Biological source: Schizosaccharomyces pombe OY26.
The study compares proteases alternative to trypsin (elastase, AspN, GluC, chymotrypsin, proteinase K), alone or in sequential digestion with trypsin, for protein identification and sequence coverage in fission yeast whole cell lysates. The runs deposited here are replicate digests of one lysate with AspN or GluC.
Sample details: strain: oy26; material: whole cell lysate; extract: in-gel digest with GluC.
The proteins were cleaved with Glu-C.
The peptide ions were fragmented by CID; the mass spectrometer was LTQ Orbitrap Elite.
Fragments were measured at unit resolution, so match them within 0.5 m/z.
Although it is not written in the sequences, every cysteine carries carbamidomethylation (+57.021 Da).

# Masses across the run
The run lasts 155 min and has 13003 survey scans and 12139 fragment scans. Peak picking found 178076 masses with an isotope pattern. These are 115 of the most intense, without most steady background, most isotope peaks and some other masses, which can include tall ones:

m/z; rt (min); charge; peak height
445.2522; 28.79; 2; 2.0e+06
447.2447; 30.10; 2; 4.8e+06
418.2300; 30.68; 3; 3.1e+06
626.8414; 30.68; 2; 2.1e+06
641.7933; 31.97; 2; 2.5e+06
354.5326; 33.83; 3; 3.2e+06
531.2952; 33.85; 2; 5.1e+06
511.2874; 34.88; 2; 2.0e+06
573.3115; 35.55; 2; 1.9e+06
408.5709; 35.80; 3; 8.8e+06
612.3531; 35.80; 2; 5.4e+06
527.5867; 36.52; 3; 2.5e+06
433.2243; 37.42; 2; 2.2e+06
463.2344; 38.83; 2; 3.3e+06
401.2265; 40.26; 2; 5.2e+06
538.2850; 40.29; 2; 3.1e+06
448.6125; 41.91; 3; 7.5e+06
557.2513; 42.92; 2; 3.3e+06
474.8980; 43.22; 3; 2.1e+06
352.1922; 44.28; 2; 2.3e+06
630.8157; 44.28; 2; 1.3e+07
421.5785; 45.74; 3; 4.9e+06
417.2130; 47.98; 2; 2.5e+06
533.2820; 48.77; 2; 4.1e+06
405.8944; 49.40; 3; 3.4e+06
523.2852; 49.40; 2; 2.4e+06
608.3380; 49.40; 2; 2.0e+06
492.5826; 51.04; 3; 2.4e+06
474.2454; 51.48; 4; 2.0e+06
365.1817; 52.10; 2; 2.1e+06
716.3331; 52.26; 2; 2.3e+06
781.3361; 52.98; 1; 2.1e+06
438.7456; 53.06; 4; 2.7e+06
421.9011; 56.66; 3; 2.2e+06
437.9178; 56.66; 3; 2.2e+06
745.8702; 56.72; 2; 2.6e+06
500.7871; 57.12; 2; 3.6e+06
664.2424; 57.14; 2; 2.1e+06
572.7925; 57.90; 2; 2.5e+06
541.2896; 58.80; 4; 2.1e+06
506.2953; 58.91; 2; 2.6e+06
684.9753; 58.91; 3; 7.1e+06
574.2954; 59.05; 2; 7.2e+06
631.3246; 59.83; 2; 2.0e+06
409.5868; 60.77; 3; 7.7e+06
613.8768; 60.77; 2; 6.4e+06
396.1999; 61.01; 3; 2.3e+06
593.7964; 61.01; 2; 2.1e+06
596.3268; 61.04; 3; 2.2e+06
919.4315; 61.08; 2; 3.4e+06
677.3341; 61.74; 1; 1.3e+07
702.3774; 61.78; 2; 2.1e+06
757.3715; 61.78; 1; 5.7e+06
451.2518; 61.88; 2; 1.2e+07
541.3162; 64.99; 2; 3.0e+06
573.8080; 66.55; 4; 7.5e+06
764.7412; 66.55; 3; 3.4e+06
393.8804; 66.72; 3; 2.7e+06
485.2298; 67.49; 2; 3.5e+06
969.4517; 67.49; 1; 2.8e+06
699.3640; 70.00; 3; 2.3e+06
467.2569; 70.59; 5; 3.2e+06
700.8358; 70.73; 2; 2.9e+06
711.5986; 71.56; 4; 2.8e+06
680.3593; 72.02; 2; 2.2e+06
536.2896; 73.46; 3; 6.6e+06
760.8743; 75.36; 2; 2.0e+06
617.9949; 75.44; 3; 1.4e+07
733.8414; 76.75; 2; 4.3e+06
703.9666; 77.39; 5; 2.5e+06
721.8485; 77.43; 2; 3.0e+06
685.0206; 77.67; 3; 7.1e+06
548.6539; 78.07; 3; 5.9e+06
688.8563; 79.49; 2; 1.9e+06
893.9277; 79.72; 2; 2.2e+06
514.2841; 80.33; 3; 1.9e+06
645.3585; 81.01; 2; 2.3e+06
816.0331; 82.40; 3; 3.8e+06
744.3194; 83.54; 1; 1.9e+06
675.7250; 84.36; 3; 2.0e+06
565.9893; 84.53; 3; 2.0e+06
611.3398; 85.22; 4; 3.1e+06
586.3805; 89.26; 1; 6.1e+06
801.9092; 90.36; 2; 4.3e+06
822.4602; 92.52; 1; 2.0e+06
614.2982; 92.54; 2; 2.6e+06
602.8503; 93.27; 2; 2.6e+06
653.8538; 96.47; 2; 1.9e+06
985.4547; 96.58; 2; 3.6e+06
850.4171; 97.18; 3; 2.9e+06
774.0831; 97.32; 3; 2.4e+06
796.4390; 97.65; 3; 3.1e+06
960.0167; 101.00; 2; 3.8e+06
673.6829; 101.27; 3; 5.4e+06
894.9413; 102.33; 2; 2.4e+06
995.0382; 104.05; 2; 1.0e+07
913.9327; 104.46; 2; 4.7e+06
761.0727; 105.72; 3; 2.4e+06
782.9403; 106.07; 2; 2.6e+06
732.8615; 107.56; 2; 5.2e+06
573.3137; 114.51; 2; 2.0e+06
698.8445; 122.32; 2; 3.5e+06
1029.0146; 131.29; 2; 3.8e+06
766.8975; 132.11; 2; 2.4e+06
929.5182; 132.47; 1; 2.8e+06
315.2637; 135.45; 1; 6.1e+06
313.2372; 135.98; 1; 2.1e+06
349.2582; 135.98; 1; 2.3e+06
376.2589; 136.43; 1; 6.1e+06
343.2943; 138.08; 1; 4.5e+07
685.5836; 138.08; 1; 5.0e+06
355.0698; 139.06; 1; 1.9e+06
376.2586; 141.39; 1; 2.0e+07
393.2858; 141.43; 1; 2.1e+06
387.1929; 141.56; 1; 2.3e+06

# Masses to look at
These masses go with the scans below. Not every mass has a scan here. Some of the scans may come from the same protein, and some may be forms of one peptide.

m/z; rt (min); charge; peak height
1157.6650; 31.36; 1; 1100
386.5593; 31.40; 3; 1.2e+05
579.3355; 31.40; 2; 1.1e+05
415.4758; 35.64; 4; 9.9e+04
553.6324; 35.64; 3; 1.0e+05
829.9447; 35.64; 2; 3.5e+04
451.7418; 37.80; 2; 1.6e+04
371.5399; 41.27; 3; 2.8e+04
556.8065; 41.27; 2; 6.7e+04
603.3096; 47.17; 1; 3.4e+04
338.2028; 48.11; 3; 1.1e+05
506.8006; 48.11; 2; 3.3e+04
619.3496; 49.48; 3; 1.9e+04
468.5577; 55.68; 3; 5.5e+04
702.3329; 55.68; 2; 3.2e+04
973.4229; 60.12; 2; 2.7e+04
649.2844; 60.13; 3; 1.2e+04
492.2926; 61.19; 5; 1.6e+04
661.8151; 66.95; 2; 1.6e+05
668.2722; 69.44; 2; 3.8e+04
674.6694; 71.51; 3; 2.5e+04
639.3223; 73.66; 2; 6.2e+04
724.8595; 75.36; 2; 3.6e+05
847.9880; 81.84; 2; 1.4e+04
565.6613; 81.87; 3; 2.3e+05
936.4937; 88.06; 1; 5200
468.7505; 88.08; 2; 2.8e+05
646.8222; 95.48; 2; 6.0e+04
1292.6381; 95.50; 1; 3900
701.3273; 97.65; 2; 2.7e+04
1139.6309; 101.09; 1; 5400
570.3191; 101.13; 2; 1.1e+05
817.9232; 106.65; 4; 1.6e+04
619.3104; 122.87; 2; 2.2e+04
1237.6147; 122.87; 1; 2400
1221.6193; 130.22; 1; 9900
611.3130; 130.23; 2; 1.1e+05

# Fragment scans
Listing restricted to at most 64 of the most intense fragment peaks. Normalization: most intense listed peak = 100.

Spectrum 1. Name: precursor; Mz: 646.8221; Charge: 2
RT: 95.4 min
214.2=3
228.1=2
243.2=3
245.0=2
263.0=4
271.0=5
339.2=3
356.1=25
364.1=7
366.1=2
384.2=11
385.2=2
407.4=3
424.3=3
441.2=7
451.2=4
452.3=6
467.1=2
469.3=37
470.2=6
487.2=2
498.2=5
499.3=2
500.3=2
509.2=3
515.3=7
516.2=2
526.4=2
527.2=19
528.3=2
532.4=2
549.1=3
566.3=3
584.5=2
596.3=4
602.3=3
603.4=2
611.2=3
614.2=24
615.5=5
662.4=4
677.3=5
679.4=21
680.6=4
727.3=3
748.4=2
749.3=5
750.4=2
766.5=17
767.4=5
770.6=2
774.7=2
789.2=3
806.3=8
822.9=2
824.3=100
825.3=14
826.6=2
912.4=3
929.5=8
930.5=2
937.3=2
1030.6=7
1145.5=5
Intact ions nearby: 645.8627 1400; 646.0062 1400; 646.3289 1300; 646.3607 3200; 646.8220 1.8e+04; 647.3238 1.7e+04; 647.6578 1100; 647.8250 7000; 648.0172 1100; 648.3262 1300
Possible identities:
- LNQLPLSYTDE [99%]
Ions assigned: 263.0 y2, 364.1 y3, 527.2 y4, 614.2 y5, 727.3 y6, 824.3 y7, 228.1 b2, 356.1 b3, 469.3 b4, 566.3 b5, 679.4 b6, 766.5 b7, 929.5 b8, 1030.6 b9, 1145.5 b10, 245.0 y2-H2O, 509.2 y4-H2O, 596.3 y5-H2O, 806.3 y7-H2O, 339.2 b3-NH3, 451.2 b4-H2O, 452.3 b4-NH3, 662.4 b6-NH3, 748.4 b7-H2O, 749.3 b7-NH3, 912.4 b8-NH3, 441.2 a4, 470.2 b4 13C, 528.3 y4 13C, 750.4 b7-NH3 13C, 767.4 b7 13C, 825.3 y7 13C, 930.5 b8 13C

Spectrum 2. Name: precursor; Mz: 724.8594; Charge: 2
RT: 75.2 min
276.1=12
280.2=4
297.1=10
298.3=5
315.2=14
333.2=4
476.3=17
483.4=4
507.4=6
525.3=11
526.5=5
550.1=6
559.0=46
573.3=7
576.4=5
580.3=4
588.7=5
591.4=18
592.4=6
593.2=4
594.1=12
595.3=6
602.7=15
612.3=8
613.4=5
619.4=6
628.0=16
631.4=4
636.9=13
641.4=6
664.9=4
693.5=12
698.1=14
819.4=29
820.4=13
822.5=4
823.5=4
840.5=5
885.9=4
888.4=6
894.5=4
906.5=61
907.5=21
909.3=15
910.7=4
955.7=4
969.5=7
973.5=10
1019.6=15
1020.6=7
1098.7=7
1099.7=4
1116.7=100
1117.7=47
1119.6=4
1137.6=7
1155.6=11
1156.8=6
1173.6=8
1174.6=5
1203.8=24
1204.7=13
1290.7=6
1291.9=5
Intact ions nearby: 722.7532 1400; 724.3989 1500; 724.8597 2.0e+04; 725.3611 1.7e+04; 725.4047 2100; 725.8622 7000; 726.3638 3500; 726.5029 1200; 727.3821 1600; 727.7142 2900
Possible identities:
- TGSSPLSVEDSLKE [99%]
Ions assigned: 276.1 y2, 476.3 y4, 591.4 y5, 819.4 y7, 906.5 y8, 1019.6 y9, 1116.7 y10, 559.0 y10++, 1203.8 y11, 602.7 y11++, 1290.7 y12, 333.2 b4, 973.5 b10, 1173.6 b12, 573.3 y5-H2O, 888.4 y8-H2O, 1098.7 y10-H2O, 636.9 y12-H2O++, 315.2 b4-H2O, 525.3 b6-H2O, 612.3 b7-H2O, 840.5 b9-H2O, 1155.6 b12-H2O, 592.4 y5 13C, 820.4 y7 13C, 907.5 y8 13C, 1020.6 y9 13C, 1099.7 y10-H2O 13C, 1117.7 y10 13C, 1174.6 b12 13C, 1204.7 y11 13C

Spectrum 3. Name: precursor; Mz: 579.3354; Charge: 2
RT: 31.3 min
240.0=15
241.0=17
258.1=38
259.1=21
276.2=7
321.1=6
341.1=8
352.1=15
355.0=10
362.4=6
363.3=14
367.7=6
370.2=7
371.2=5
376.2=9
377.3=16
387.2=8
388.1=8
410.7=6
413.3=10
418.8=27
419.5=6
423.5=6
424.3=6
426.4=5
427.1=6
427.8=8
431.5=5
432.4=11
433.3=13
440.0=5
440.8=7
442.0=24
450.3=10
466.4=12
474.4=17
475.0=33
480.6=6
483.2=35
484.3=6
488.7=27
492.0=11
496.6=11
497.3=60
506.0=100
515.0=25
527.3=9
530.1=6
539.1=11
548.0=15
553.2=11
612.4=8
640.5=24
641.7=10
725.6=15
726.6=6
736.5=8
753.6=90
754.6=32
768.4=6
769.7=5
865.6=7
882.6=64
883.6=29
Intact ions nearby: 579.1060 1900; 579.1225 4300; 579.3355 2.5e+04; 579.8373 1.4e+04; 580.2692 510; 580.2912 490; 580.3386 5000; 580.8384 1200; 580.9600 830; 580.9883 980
Possible identities:
- RKKNLIEQE [99%]
Ions assigned: 276.2 y2, 413.3 b3, 527.3 b4, 640.5 b5, 753.6 b6, 882.6 b7, 506.0 b8++, 387.2 y3-H2O, 388.1 y3-NH3, 736.5 b6-NH3, 865.6 b7-NH3, 612.4 a5, 641.7 b5 13C, 754.6 b6 13C, 883.6 b7 13C

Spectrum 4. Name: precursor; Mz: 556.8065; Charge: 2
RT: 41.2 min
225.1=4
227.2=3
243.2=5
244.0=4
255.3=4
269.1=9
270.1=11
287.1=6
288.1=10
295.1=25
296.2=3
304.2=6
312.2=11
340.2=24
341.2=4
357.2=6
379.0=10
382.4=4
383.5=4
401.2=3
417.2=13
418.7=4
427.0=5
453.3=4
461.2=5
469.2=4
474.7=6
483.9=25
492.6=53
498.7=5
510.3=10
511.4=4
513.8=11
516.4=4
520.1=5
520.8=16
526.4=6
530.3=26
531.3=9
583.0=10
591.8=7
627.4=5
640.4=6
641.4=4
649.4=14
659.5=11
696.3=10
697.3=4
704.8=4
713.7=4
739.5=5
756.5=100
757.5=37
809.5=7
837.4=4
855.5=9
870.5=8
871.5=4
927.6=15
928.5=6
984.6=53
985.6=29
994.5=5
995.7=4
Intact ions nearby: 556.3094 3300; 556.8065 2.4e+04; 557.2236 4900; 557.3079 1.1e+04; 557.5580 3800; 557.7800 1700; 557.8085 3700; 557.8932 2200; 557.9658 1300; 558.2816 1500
Possible identities:
- KGGNPEIIRE [99%]
Ions assigned: 304.2 y2, 417.2 y3, 530.3 y4, 659.5 y5, 756.5 y6, 379.0 y6++, 870.5 y7, 927.6 y8, 984.6 y9, 492.6 y9++, 243.2 b3, 357.2 b4, 696.3 b7, 809.5 b8, 287.1 y2-NH3, 739.5 y6-NH3, 225.1 b3-H2O, 340.2 b4-NH3, 531.3 y4 13C, 697.3 b7 13C, 757.5 y6 13C, 871.5 y7 13C, 928.5 y8 13C, 985.6 y9 13C

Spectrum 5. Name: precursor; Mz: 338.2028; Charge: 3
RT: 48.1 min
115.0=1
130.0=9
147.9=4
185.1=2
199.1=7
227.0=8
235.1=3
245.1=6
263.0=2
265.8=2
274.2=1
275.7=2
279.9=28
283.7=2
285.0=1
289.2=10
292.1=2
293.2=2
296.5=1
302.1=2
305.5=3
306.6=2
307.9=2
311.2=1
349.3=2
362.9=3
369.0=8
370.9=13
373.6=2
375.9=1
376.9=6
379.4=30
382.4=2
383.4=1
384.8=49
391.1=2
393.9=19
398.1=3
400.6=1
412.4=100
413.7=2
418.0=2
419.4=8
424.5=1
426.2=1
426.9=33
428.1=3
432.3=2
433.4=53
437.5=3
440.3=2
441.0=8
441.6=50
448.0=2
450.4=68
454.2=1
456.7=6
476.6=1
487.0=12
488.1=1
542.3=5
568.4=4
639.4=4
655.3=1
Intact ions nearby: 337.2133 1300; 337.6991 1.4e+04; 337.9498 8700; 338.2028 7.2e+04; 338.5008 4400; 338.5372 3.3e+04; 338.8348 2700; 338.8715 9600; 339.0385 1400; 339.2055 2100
Possible identities:
- IIRKWAPE [99%]
Ions assigned: 147.9 y1, 245.1 y2, 393.9 y6++, 450.4 y7++, 227.0 b2, 384.8 b6++, 433.4 b7++, 289.2 b7+++, 130.0 y1-H2O, 199.1 a2

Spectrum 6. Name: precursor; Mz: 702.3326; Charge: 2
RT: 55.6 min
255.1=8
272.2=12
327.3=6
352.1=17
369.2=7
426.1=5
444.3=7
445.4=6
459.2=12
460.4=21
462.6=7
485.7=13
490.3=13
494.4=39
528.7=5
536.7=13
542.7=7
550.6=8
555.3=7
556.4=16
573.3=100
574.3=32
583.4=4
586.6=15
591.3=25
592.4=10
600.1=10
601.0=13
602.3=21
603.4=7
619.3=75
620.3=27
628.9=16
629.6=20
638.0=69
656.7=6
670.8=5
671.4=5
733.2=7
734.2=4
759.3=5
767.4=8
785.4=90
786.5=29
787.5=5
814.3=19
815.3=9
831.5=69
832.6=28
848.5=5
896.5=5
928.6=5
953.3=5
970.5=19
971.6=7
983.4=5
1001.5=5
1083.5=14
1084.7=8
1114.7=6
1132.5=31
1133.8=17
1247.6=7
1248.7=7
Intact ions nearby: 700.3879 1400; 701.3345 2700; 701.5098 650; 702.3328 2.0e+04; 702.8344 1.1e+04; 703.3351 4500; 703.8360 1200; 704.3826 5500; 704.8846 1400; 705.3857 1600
Possible identities:
- RDMSEPDRIVGE [99%]
Ions assigned: 573.3 y5, 785.4 y7, 1001.5 y9, 1132.5 y10, 1247.6 y11, 272.2 b2, 490.3 b4, 619.3 b5, 831.5 b7, 494.4 b8++, 628.9 b11++, 555.3 y5-H2O, 556.4 y5-NH3, 671.4 y6-NH3, 767.4 y7-H2O, 896.5 y8-H2O, 255.1 b2-NH3, 602.3 b5-NH3, 814.3 b7-NH3, 970.5 b8-NH3, 1083.5 b9-NH3, 591.3 a5, 574.3 y5 13C, 603.4 b5-NH3 13C, 620.3 b5 13C, 786.5 y7 13C, 815.3 b7-NH3 13C, 832.6 b7 13C, 971.6 b8-NH3 13C, 1084.7 b9-NH3 13C, 1248.7 y11 13C

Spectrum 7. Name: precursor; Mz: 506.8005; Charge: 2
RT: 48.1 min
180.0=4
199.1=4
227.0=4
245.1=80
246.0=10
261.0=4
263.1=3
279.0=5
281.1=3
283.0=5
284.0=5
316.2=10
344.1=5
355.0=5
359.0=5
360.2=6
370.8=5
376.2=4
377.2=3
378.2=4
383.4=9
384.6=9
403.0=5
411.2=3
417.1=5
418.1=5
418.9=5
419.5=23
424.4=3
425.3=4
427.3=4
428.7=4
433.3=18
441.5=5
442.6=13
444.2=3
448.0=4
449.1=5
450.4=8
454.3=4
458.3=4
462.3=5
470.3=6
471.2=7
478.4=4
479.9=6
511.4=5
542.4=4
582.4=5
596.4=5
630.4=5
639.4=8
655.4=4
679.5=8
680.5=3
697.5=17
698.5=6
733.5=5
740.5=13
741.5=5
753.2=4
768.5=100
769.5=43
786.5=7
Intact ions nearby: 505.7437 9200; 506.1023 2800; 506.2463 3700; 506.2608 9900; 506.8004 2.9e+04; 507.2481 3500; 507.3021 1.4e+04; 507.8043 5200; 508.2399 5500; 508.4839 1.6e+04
Possible identities:
- IIRKWAPE [99%]
Ions assigned: 245.1 y2, 316.2 y3, 630.4 y5, 786.5 y6, 383.4 b3, 511.4 b4, 697.5 b5, 768.5 b6, 433.3 b7++, 679.5 b5-H2O, 740.5 a6, 698.5 b5 13C, 769.5 b6 13C

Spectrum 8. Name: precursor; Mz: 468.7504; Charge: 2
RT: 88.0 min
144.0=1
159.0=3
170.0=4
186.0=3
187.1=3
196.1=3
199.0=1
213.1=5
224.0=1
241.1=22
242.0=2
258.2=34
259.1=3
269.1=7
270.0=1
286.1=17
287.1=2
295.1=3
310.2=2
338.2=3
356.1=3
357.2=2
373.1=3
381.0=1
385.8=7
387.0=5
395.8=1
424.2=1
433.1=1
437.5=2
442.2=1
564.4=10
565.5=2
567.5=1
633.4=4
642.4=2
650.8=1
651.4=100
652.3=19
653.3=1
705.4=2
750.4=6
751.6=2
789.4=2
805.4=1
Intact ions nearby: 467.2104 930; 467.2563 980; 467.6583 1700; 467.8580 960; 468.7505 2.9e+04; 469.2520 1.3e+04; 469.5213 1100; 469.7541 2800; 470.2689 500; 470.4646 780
Possible identities:
- WVSLRFE [99%]
Ions assigned: 295.1 y2, 564.4 y4, 651.4 y5, 750.4 y6, 286.1 b2, 373.1 b3, 642.4 b5, 789.4 b6, 633.4 y5-H2O, 269.1 b2-NH3, 258.2 a2, 565.5 y4 13C, 652.3 y5 13C, 751.6 y6 13C

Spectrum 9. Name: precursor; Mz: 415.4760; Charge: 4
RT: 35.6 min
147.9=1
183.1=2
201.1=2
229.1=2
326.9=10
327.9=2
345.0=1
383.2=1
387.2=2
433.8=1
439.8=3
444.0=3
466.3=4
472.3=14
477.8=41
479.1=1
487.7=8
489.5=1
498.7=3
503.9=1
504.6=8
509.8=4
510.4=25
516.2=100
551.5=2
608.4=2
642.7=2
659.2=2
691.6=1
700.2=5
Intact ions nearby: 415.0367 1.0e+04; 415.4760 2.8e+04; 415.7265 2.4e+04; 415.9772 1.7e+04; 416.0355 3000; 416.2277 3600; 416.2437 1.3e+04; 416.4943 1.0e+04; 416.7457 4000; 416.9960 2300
Possible identities:
- LDNTNKSINRVQKE [99%]
Ions assigned: 659.2 y5, 487.7 y8++, 477.8 y12+++, 516.2 y13+++, 229.1 b2, 510.4 y13-NH3+++ or y13-H2O+++

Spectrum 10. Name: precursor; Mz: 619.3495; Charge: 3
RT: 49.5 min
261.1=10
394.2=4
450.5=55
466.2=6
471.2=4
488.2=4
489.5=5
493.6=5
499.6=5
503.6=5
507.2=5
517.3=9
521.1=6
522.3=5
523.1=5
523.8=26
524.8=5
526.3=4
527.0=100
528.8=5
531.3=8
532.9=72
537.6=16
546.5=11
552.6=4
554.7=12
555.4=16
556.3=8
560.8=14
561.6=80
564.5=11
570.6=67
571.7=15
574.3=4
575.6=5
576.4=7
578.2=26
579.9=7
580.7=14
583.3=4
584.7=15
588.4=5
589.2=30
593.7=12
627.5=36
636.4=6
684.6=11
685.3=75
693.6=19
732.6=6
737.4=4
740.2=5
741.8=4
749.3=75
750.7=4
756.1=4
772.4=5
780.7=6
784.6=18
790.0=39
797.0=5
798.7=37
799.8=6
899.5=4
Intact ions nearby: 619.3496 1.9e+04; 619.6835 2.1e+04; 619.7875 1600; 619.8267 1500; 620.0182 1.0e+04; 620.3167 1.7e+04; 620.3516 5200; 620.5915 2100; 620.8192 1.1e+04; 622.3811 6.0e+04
Possible identities:
- SQRKRGADVGVVDKVIE [99%]
Ions assigned: 261.1 y2, 488.2 y4, 784.6 b7, 899.5 b8, 450.5 b8++, 578.2 b11++, 627.5 b12++, 749.3 b14++, 798.7 b15++, 532.9 b15+++, 570.6 b16+++

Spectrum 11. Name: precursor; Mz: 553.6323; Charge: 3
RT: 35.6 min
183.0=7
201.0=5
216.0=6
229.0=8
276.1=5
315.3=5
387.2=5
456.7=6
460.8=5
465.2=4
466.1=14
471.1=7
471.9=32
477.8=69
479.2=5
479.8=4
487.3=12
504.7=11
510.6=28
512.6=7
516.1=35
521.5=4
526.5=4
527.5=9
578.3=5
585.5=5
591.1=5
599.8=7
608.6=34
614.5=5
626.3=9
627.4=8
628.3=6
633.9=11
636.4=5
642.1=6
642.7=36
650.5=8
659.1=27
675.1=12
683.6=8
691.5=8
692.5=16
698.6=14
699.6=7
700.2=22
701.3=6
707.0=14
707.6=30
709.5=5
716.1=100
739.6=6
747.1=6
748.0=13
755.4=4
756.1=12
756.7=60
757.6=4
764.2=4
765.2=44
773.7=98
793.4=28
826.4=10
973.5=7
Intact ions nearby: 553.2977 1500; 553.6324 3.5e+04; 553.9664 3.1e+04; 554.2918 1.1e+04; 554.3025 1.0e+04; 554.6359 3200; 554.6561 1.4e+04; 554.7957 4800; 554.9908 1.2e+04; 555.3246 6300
The same neutral mass as scan 9, at another charge and at about the same time. The peaks in common include scan 9's y8++, y12+++ and y13+++.
Possible identities:
- LDNTNKSINRVQKE [99%]
Ions assigned: 487.3 y8++, 608.6 y10++, 659.1 y11++, 716.1 y12++, 477.8 y12+++, 516.1 y13+++, 692.5 b12++, 756.7 b13++, 707.0 y12-H2O++, 315.3 a3, 773.7 y6 or y13++

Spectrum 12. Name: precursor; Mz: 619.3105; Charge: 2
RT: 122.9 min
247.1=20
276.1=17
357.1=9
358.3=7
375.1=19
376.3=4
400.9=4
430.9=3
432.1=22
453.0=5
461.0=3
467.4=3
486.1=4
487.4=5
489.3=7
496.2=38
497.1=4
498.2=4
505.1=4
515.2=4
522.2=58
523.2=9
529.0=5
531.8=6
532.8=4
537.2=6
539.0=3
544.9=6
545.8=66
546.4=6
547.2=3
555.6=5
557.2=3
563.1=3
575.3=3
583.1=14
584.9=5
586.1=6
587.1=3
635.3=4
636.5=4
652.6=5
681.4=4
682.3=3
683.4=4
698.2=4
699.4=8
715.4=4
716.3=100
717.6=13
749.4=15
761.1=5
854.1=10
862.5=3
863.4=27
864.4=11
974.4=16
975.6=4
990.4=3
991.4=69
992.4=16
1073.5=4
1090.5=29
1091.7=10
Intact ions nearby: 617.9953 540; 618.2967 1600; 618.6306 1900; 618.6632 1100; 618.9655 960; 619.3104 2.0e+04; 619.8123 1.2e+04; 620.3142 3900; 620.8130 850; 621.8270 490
Possible identities:
- M(ox)LDINLFQVE [85%]
- LM(ox)DINLFQVE [10%]
Ions assigned (best match): 247.1 y2, 375.1 y3, 522.2 y4, 635.3 y5, 749.4 y6, 862.5 y7, 489.3 b4, 716.3 b6, 863.4 b7, 991.4 b8, 357.1 y3-H2O, 586.1 b5-NH3, 698.2 b6-H2O, 974.4 b8-NH3, 1090.5 y9 or b9, 376.3 y3 13C, 523.2 y4 13C, 587.1 b5-NH3 13C, 864.4 b7 13C, 975.6 b8-NH3 13C, 992.4 b8 13C

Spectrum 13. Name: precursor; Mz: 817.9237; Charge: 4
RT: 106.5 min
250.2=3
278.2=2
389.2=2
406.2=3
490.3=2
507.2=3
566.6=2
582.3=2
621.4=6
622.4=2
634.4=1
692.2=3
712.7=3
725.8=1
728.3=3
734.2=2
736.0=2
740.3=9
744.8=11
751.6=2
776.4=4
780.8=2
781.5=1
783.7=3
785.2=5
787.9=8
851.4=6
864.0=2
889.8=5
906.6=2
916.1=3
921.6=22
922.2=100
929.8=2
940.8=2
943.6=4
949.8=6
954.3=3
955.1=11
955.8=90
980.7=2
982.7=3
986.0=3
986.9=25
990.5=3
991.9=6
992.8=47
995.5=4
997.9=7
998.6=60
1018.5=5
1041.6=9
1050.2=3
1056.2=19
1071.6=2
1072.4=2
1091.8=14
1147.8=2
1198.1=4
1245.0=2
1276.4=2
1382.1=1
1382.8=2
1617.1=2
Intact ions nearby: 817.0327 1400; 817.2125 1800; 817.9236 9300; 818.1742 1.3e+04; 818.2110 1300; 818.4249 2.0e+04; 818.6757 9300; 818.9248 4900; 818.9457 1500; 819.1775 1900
Possible identities:
- NYQTPDGVNVPKVLQPYMGGKTFLPFTKE [90%]
Ions assigned: 621.4 y5, 982.7 y8, 921.6 y25+++, 955.1 y26+++, 406.2 b3, 776.4 b7, 998.6 b27+++, 1041.6 b28+++, 992.8 b27-H2O+++, 250.2 a2, 622.4 y5 13C

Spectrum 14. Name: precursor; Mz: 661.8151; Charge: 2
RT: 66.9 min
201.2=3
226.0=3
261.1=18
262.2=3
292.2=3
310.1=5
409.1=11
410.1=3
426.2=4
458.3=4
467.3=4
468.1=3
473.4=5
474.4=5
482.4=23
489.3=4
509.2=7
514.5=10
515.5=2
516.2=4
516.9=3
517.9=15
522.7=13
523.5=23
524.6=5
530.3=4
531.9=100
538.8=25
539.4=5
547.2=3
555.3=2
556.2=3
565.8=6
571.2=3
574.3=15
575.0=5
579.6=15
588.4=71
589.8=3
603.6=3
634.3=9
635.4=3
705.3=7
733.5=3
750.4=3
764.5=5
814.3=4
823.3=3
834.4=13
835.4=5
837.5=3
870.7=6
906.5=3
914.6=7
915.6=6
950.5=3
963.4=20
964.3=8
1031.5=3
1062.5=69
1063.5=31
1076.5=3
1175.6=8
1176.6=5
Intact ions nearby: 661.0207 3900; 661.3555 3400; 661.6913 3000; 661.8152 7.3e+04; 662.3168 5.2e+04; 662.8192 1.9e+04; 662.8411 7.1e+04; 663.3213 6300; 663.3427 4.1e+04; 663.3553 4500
Possible identities:
- GDHVPQAEEVIE [99%]
Ions assigned: 261.1 y2, 489.3 y4, 310.1 b3, 409.1 b4, 634.3 b6, 705.3 b7, 834.4 b8, 963.4 b9, 482.4 b9++, 1062.5 b10, 531.9 b10++, 1175.6 b11, 588.4 b11++, 292.2 b3-H2O, 522.7 b10-H2O++, 410.1 b4 13C, 635.4 b6 13C, 835.4 b8 13C, 964.3 b9 13C, 1063.5 b10 13C, 1176.6 b11 13C

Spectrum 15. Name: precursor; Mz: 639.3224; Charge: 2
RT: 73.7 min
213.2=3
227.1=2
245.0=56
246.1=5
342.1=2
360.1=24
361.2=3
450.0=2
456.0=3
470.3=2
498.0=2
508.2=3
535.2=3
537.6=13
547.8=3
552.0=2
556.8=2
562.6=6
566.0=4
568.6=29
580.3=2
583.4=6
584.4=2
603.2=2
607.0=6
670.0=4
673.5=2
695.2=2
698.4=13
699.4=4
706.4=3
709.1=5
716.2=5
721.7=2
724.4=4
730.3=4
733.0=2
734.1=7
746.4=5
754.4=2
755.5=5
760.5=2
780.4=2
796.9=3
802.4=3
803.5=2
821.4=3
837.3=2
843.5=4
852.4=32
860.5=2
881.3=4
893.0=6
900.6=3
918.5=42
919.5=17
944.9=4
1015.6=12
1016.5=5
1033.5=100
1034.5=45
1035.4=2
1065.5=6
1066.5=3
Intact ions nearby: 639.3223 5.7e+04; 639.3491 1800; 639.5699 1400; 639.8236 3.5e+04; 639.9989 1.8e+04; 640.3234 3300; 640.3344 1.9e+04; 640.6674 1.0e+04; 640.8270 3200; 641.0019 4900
Possible identities:
- VLTRLDGYDPE [99%]
Ions assigned: 245.0 y2, 360.1 y3, 580.3 y5, 1065.5 y9, 213.2 b2, 470.3 b4, 583.4 b5, 698.4 b6, 755.5 b7, 918.5 b8, 1033.5 b9, 342.1 y3-H2O, 1015.6 b9-H2O, 361.2 y3 13C, 584.4 b5 13C, 699.4 b6 13C, 919.5 b8 13C, 1034.5 b9 13C, 1066.5 y9 13C

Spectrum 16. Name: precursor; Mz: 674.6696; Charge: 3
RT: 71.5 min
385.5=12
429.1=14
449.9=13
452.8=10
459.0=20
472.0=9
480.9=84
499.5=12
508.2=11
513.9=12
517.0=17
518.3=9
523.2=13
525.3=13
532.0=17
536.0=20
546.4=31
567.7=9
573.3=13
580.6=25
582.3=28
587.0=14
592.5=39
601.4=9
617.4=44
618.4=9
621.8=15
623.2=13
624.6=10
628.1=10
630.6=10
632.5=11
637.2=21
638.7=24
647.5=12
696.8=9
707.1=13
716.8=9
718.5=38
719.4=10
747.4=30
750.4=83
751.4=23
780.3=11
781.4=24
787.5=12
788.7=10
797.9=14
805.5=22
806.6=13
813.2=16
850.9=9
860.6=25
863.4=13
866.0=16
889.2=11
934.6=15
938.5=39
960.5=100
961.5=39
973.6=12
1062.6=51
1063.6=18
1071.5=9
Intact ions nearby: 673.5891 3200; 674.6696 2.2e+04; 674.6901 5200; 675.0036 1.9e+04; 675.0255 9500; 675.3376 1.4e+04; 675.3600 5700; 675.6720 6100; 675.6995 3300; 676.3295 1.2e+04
Possible identities:
- RYLIATSEQPISAYHSGE [99%]
Ions assigned: 429.1 y4, 750.4 y7, 863.4 y8, 960.5 y9, 480.9 y9++, 546.4 b4, 617.4 b5, 718.5 b6, 805.5 b7, 934.6 b8, 1062.6 b9, 532.0 b9++, 580.6 b10++, 637.2 b11++, 866.0 b15++, 618.4 b5 13C, 719.4 b6 13C, 751.4 y7 13C, 806.6 b7 13C, 961.5 y9 13C, 1063.6 b9 13C

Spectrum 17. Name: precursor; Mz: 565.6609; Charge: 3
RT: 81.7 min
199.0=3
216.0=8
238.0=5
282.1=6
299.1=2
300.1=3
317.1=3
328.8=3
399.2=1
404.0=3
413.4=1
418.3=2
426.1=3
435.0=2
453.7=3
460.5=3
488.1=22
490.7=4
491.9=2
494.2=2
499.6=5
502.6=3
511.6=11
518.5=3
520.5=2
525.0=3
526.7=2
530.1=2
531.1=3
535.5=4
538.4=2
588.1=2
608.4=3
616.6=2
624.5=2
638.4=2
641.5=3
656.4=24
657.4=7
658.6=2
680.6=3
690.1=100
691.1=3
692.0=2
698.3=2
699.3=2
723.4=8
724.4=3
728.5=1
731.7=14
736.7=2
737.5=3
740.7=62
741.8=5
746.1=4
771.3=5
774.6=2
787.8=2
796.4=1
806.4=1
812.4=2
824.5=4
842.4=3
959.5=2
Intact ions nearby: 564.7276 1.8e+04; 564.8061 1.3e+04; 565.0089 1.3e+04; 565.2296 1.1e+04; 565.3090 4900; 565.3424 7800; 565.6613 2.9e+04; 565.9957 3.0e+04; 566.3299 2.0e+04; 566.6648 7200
Possible identities:
- SQTPLVKVADPKILGE [99%]
Ions assigned: 656.4 y6, 771.3 y7, 842.4 y8, 641.5 y12++, 690.1 y13++, 740.7 y14++, 216.0 b2, 317.1 b3, 731.7 y14-H2O++, 488.1 y14-H2O+++, 299.1 b3-H2O, 511.6 b10-H2O++ or b10-NH3++, 657.4 y6 13C

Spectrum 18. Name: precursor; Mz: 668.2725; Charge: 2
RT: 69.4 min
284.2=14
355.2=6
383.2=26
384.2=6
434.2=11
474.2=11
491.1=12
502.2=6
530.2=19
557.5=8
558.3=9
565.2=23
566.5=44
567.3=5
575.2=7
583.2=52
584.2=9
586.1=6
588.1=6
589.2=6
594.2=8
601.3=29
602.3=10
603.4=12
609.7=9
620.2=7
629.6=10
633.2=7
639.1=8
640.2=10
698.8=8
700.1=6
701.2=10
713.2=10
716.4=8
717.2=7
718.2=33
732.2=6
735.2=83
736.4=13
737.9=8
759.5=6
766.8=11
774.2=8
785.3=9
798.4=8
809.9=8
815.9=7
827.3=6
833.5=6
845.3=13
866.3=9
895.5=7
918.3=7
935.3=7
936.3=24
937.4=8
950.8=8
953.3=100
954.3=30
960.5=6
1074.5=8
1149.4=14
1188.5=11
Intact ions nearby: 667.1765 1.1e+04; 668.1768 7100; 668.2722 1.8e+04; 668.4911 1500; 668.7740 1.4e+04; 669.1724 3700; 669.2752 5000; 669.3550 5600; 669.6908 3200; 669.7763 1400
Possible identities:
- SVPVSMDEDNNE [99%]
Ions assigned: 491.1 y4, 620.2 y5, 735.2 y6, 866.3 y7, 953.3 y8, 1149.4 y10, 284.2 b3, 383.2 b4, 601.3 b6, 716.4 b7, 845.3 b8, 960.5 b9, 1074.5 b10, 1188.5 b11, 474.2 y4-NH3, 935.3 y8-H2O, 936.3 y8-NH3, 583.2 b6-H2O, 827.3 b8-H2O, 355.2 a4, 384.2 b4 13C, 584.2 b6-H2O 13C, 602.3 b6 13C, 937.4 y8-NH3 13C, 954.3 y8 13C

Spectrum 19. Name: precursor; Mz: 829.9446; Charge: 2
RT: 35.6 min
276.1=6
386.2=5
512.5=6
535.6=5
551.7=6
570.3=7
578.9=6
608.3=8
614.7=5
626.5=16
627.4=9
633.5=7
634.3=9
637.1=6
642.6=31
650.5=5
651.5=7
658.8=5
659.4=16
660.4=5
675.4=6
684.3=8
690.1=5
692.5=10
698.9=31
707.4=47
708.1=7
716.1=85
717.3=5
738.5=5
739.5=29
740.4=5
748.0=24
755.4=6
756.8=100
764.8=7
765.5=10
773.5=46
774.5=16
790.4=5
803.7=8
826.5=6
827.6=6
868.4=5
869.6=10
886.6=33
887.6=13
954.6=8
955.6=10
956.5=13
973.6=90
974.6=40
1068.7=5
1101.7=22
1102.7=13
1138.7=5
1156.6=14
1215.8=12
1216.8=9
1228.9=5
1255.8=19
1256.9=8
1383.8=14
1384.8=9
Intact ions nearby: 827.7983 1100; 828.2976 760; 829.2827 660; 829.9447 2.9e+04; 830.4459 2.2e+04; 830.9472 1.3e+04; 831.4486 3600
Same neutral mass as scan 11, at another charge and at about the same time. Shared peaks include scan 11's b12++, b13++ and y12++.
Possible identities:
- LDNTNKSINRVQKE [99%]
Ions assigned: 276.1 y2, 659.4 y5, 886.6 y7, 973.6 y8, 1101.7 y9, 1215.8 y10, 716.1 y12++, 1156.6 b10, 578.9 b10++, 1255.8 b11, 1383.8 b12, 692.5 b12++, 756.8 b13++, 386.2 y3-H2O, 955.6 y8-H2O, 956.5 y8-NH3, 1138.7 b10-H2O, 773.5 y6 or b7, 869.6 y7-NH3 or b8-NH3, 660.4 y5 13C, 887.6 y7 13C, 974.6 y8 13C, 1102.7 y9 13C, 1216.8 y10 13C, 1256.9 b11 13C, 1384.8 b12 13C

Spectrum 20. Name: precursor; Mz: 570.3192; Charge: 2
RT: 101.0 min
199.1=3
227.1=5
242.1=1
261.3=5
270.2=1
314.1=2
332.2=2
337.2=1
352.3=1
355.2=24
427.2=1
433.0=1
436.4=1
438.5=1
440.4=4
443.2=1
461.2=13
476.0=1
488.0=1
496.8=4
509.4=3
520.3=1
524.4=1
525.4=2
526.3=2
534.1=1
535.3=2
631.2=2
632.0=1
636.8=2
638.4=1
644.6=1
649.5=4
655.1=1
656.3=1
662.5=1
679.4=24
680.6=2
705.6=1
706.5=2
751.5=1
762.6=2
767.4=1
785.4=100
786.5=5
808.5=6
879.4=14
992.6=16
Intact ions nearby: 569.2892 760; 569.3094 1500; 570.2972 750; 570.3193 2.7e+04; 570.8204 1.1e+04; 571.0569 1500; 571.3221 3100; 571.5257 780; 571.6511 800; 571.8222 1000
Possible identities:
- LLQPGGIEALE [99%]
Ions assigned: 261.3 y2, 461.2 y4, 785.4 y8, 227.1 b2, 355.2 b3, 509.4 b5, 679.4 b7, 808.5 b8, 879.4 b9, 992.6 b10, 314.1 y3-H2O, 199.1 a2, 680.6 b7 13C, 786.5 y8 13C

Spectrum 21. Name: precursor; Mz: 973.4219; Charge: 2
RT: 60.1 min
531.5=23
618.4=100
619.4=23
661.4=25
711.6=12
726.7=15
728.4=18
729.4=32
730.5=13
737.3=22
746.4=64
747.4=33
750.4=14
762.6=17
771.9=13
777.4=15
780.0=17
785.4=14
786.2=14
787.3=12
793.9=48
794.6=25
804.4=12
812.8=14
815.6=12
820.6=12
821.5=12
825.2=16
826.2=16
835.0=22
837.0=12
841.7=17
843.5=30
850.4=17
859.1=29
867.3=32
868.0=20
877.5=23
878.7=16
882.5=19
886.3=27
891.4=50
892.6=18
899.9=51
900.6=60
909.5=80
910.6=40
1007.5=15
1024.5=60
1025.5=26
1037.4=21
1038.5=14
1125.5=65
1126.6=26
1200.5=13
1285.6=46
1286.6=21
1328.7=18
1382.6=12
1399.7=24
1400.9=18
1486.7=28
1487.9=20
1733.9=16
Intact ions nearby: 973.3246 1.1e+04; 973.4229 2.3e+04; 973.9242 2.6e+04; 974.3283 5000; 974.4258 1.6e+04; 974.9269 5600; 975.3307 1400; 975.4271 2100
Possible identities:
- LVSCSNCTDYQSRNLE [99%]
Ions assigned: 618.4 y5, 746.4 y6, 909.5 y7, 1024.5 y8, 1125.5 y9, 1285.6 y10, 1399.7 y11, 1486.7 y12, 867.3 y14++, 661.4 b6, 1037.4 b9, 1200.5 b10, 1328.7 b11, 843.5 b14++, 899.9 b15++, 728.4 y6-H2O, 729.4 y6-NH3, 1382.6 y11-NH3, 804.4 b7-NH3, 619.4 y5 13C, 730.5 y6-NH3 13C, 747.4 y6 13C, 910.6 y7 13C, 1025.5 y8 13C, 1038.5 b9 13C, 1126.6 y9 13C, 1286.6 y10 13C, 1400.9 y11 13C, 1487.9 y12 13C

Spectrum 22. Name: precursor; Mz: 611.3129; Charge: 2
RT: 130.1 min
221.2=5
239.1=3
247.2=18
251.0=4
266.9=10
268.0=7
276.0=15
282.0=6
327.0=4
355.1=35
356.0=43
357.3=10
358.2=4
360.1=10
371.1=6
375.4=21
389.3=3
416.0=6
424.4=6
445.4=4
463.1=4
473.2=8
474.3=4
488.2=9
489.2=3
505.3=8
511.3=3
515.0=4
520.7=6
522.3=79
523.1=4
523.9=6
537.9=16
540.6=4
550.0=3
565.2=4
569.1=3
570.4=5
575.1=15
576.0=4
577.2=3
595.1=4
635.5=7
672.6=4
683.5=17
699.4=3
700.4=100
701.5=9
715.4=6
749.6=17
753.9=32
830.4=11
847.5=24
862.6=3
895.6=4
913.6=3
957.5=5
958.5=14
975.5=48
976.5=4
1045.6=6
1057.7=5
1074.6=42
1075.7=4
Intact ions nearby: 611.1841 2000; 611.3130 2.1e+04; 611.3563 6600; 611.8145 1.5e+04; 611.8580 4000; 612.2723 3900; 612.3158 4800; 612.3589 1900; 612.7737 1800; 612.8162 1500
Relative to scan 12, this peptide measures about 16.00 Da lighter. Shared peaks include that scan's y2, y3, y4 and y6. Shifted by that mass: scan 12's b4 to 473.2, b6 to 700.4, b7 to 847.5, b8 to 975.5.
Possible identities:
- MLDINLFQVE [99%]
Ions assigned: 247.2 y2, 375.4 y3, 522.3 y4, 749.6 y6, 360.1 b3, 473.2 b4, 700.4 b6, 847.5 b7, 975.5 b8, 1074.6 b9, 505.3 y4-NH3, 569.1 b5-H2O, 683.5 b6-NH3, 830.4 b7-NH3, 957.5 b8-H2O, 958.5 b8-NH3, 445.4 a4, 474.3 b4 13C, 523.1 y4 13C, 701.5 b6 13C, 976.5 b8 13C, 1075.7 b9 13C

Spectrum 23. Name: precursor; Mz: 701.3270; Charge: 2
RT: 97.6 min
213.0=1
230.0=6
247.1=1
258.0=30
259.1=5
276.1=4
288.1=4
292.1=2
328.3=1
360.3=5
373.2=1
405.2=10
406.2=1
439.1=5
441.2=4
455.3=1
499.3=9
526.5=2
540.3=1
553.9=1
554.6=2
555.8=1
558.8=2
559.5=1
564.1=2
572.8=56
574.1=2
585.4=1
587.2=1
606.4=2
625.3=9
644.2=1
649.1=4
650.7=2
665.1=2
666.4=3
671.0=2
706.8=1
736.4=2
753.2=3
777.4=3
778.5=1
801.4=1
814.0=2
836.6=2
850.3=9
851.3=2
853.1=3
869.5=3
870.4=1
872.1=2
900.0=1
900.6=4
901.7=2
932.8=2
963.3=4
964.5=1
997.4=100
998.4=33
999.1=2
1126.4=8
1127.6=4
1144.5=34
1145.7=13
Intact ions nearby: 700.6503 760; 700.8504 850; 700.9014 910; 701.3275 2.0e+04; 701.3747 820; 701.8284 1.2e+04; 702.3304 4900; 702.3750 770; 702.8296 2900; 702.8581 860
Possible identities:
- AWFPFQGEYKE [99%]
Ions assigned: 276.1 y2, 439.1 y3, 625.3 y5, 753.2 y6, 997.4 y8, 499.3 y8++, 1144.5 y9, 572.8 y9++, 258.0 b2, 405.2 b3, 649.1 b5, 777.4 b6, 963.3 b8, 230.0 a2, 406.2 b3 13C, 778.5 b6 13C, 964.5 b8 13C, 998.4 y8 13C

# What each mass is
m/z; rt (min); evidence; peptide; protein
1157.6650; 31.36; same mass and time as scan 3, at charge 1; RKKNLIEQE; SPAC29A4.15
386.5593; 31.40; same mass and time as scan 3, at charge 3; RKKNLIEQE; SPAC29A4.15
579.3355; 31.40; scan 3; RKKNLIEQE; SPAC29A4.15
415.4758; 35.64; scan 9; LDNTNKSINRVQKE; SPAC29A4.15
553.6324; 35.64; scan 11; LDNTNKSINRVQKE; SPAC29A4.15
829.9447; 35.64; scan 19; LDNTNKSINRVQKE; SPAC29A4.15
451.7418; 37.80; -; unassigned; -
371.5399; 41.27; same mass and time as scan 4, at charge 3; KGGNPEIIRE; SPAC29A4.15
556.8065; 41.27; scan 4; KGGNPEIIRE; SPAC29A4.15
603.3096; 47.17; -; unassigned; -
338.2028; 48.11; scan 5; IIRKWAPE; SPAC29A4.15
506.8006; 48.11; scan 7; IIRKWAPE; SPAC29A4.15
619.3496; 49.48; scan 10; SQRKRGADVGVVDKVIE; SPAC29A4.15
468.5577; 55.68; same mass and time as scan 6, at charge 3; RDMSEPDRIVGE; erg1
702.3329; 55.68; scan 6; RDMSEPDRIVGE; erg1
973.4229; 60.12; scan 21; LVSCSNCTDYQSRNLE; SPAC29A4.15
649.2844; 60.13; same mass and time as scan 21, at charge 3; LVSCSNCTDYQSRNLE; SPAC29A4.15
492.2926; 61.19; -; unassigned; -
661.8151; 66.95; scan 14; GDHVPQAEEVIE; rps1202
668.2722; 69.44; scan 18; SVPVSMDEDNNE; SPAC29A4.15
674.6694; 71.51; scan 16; RYLIATSEQPISAYHSGE; SPAC29A4.15
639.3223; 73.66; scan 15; VLTRLDGYDPE; SPAC29A4.15
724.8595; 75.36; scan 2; TGSSPLSVEDSLKE; rps1202
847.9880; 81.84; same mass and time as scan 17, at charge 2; SQTPLVKVADPKILGE; rps1202
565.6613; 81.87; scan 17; SQTPLVKVADPKILGE; rps1202
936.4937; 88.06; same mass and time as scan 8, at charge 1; WVSLRFE; SPAC29A4.15
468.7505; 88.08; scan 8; WVSLRFE; SPAC29A4.15
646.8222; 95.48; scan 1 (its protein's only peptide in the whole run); LNQLPLSYTDE; lub1 (rests on one peptide)
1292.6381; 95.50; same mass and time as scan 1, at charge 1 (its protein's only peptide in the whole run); LNQLPLSYTDE; lub1 (rests on one peptide)
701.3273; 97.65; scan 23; AWFPFQGEYKE; SPAC29A4.15
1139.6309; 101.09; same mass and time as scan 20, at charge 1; LLQPGGIEALE; erg1
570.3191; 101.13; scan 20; LLQPGGIEALE; erg1
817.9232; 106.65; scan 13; NYQTPDGVNVPKVLQPYMGGKTFLPFTKE; SPAC29A4.15
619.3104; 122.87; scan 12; M(ox)LDINLFQVE; SPAC29A4.15
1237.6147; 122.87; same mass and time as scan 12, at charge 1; M(ox)LDINLFQVE; SPAC29A4.15
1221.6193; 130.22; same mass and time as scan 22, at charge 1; MLDINLFQVE; SPAC29A4.15
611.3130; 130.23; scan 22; MLDINLFQVE; SPAC29A4.15

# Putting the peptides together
- Scans 2, 14 and 17: 3 peptides of Small ribosomal subunit protein eS12B (rps1202, O74322). These scans cover residues 5-16, 25-38 and 90-105 of its 148 residues.
- Scans 3, 4, 5, 7, 8, 9, 10, 11, 12, 13, 15, 16, 18, 19, 21, 22 and 23: 13 peptides of Serine--tRNA ligase, cytoplasmic (SPAC29A4.15, O14018). These scans cover residues 1-37, 42-62, 86-94, 115-134, 149-159, 233-250, 348-374 and 410-438 of its 450 residues.
- Scans 6 and 20: 2 peptides of Squalene epoxidase erg1 (erg1, Q9C1W3). These scans cover residues 36-58 of its 457 residues.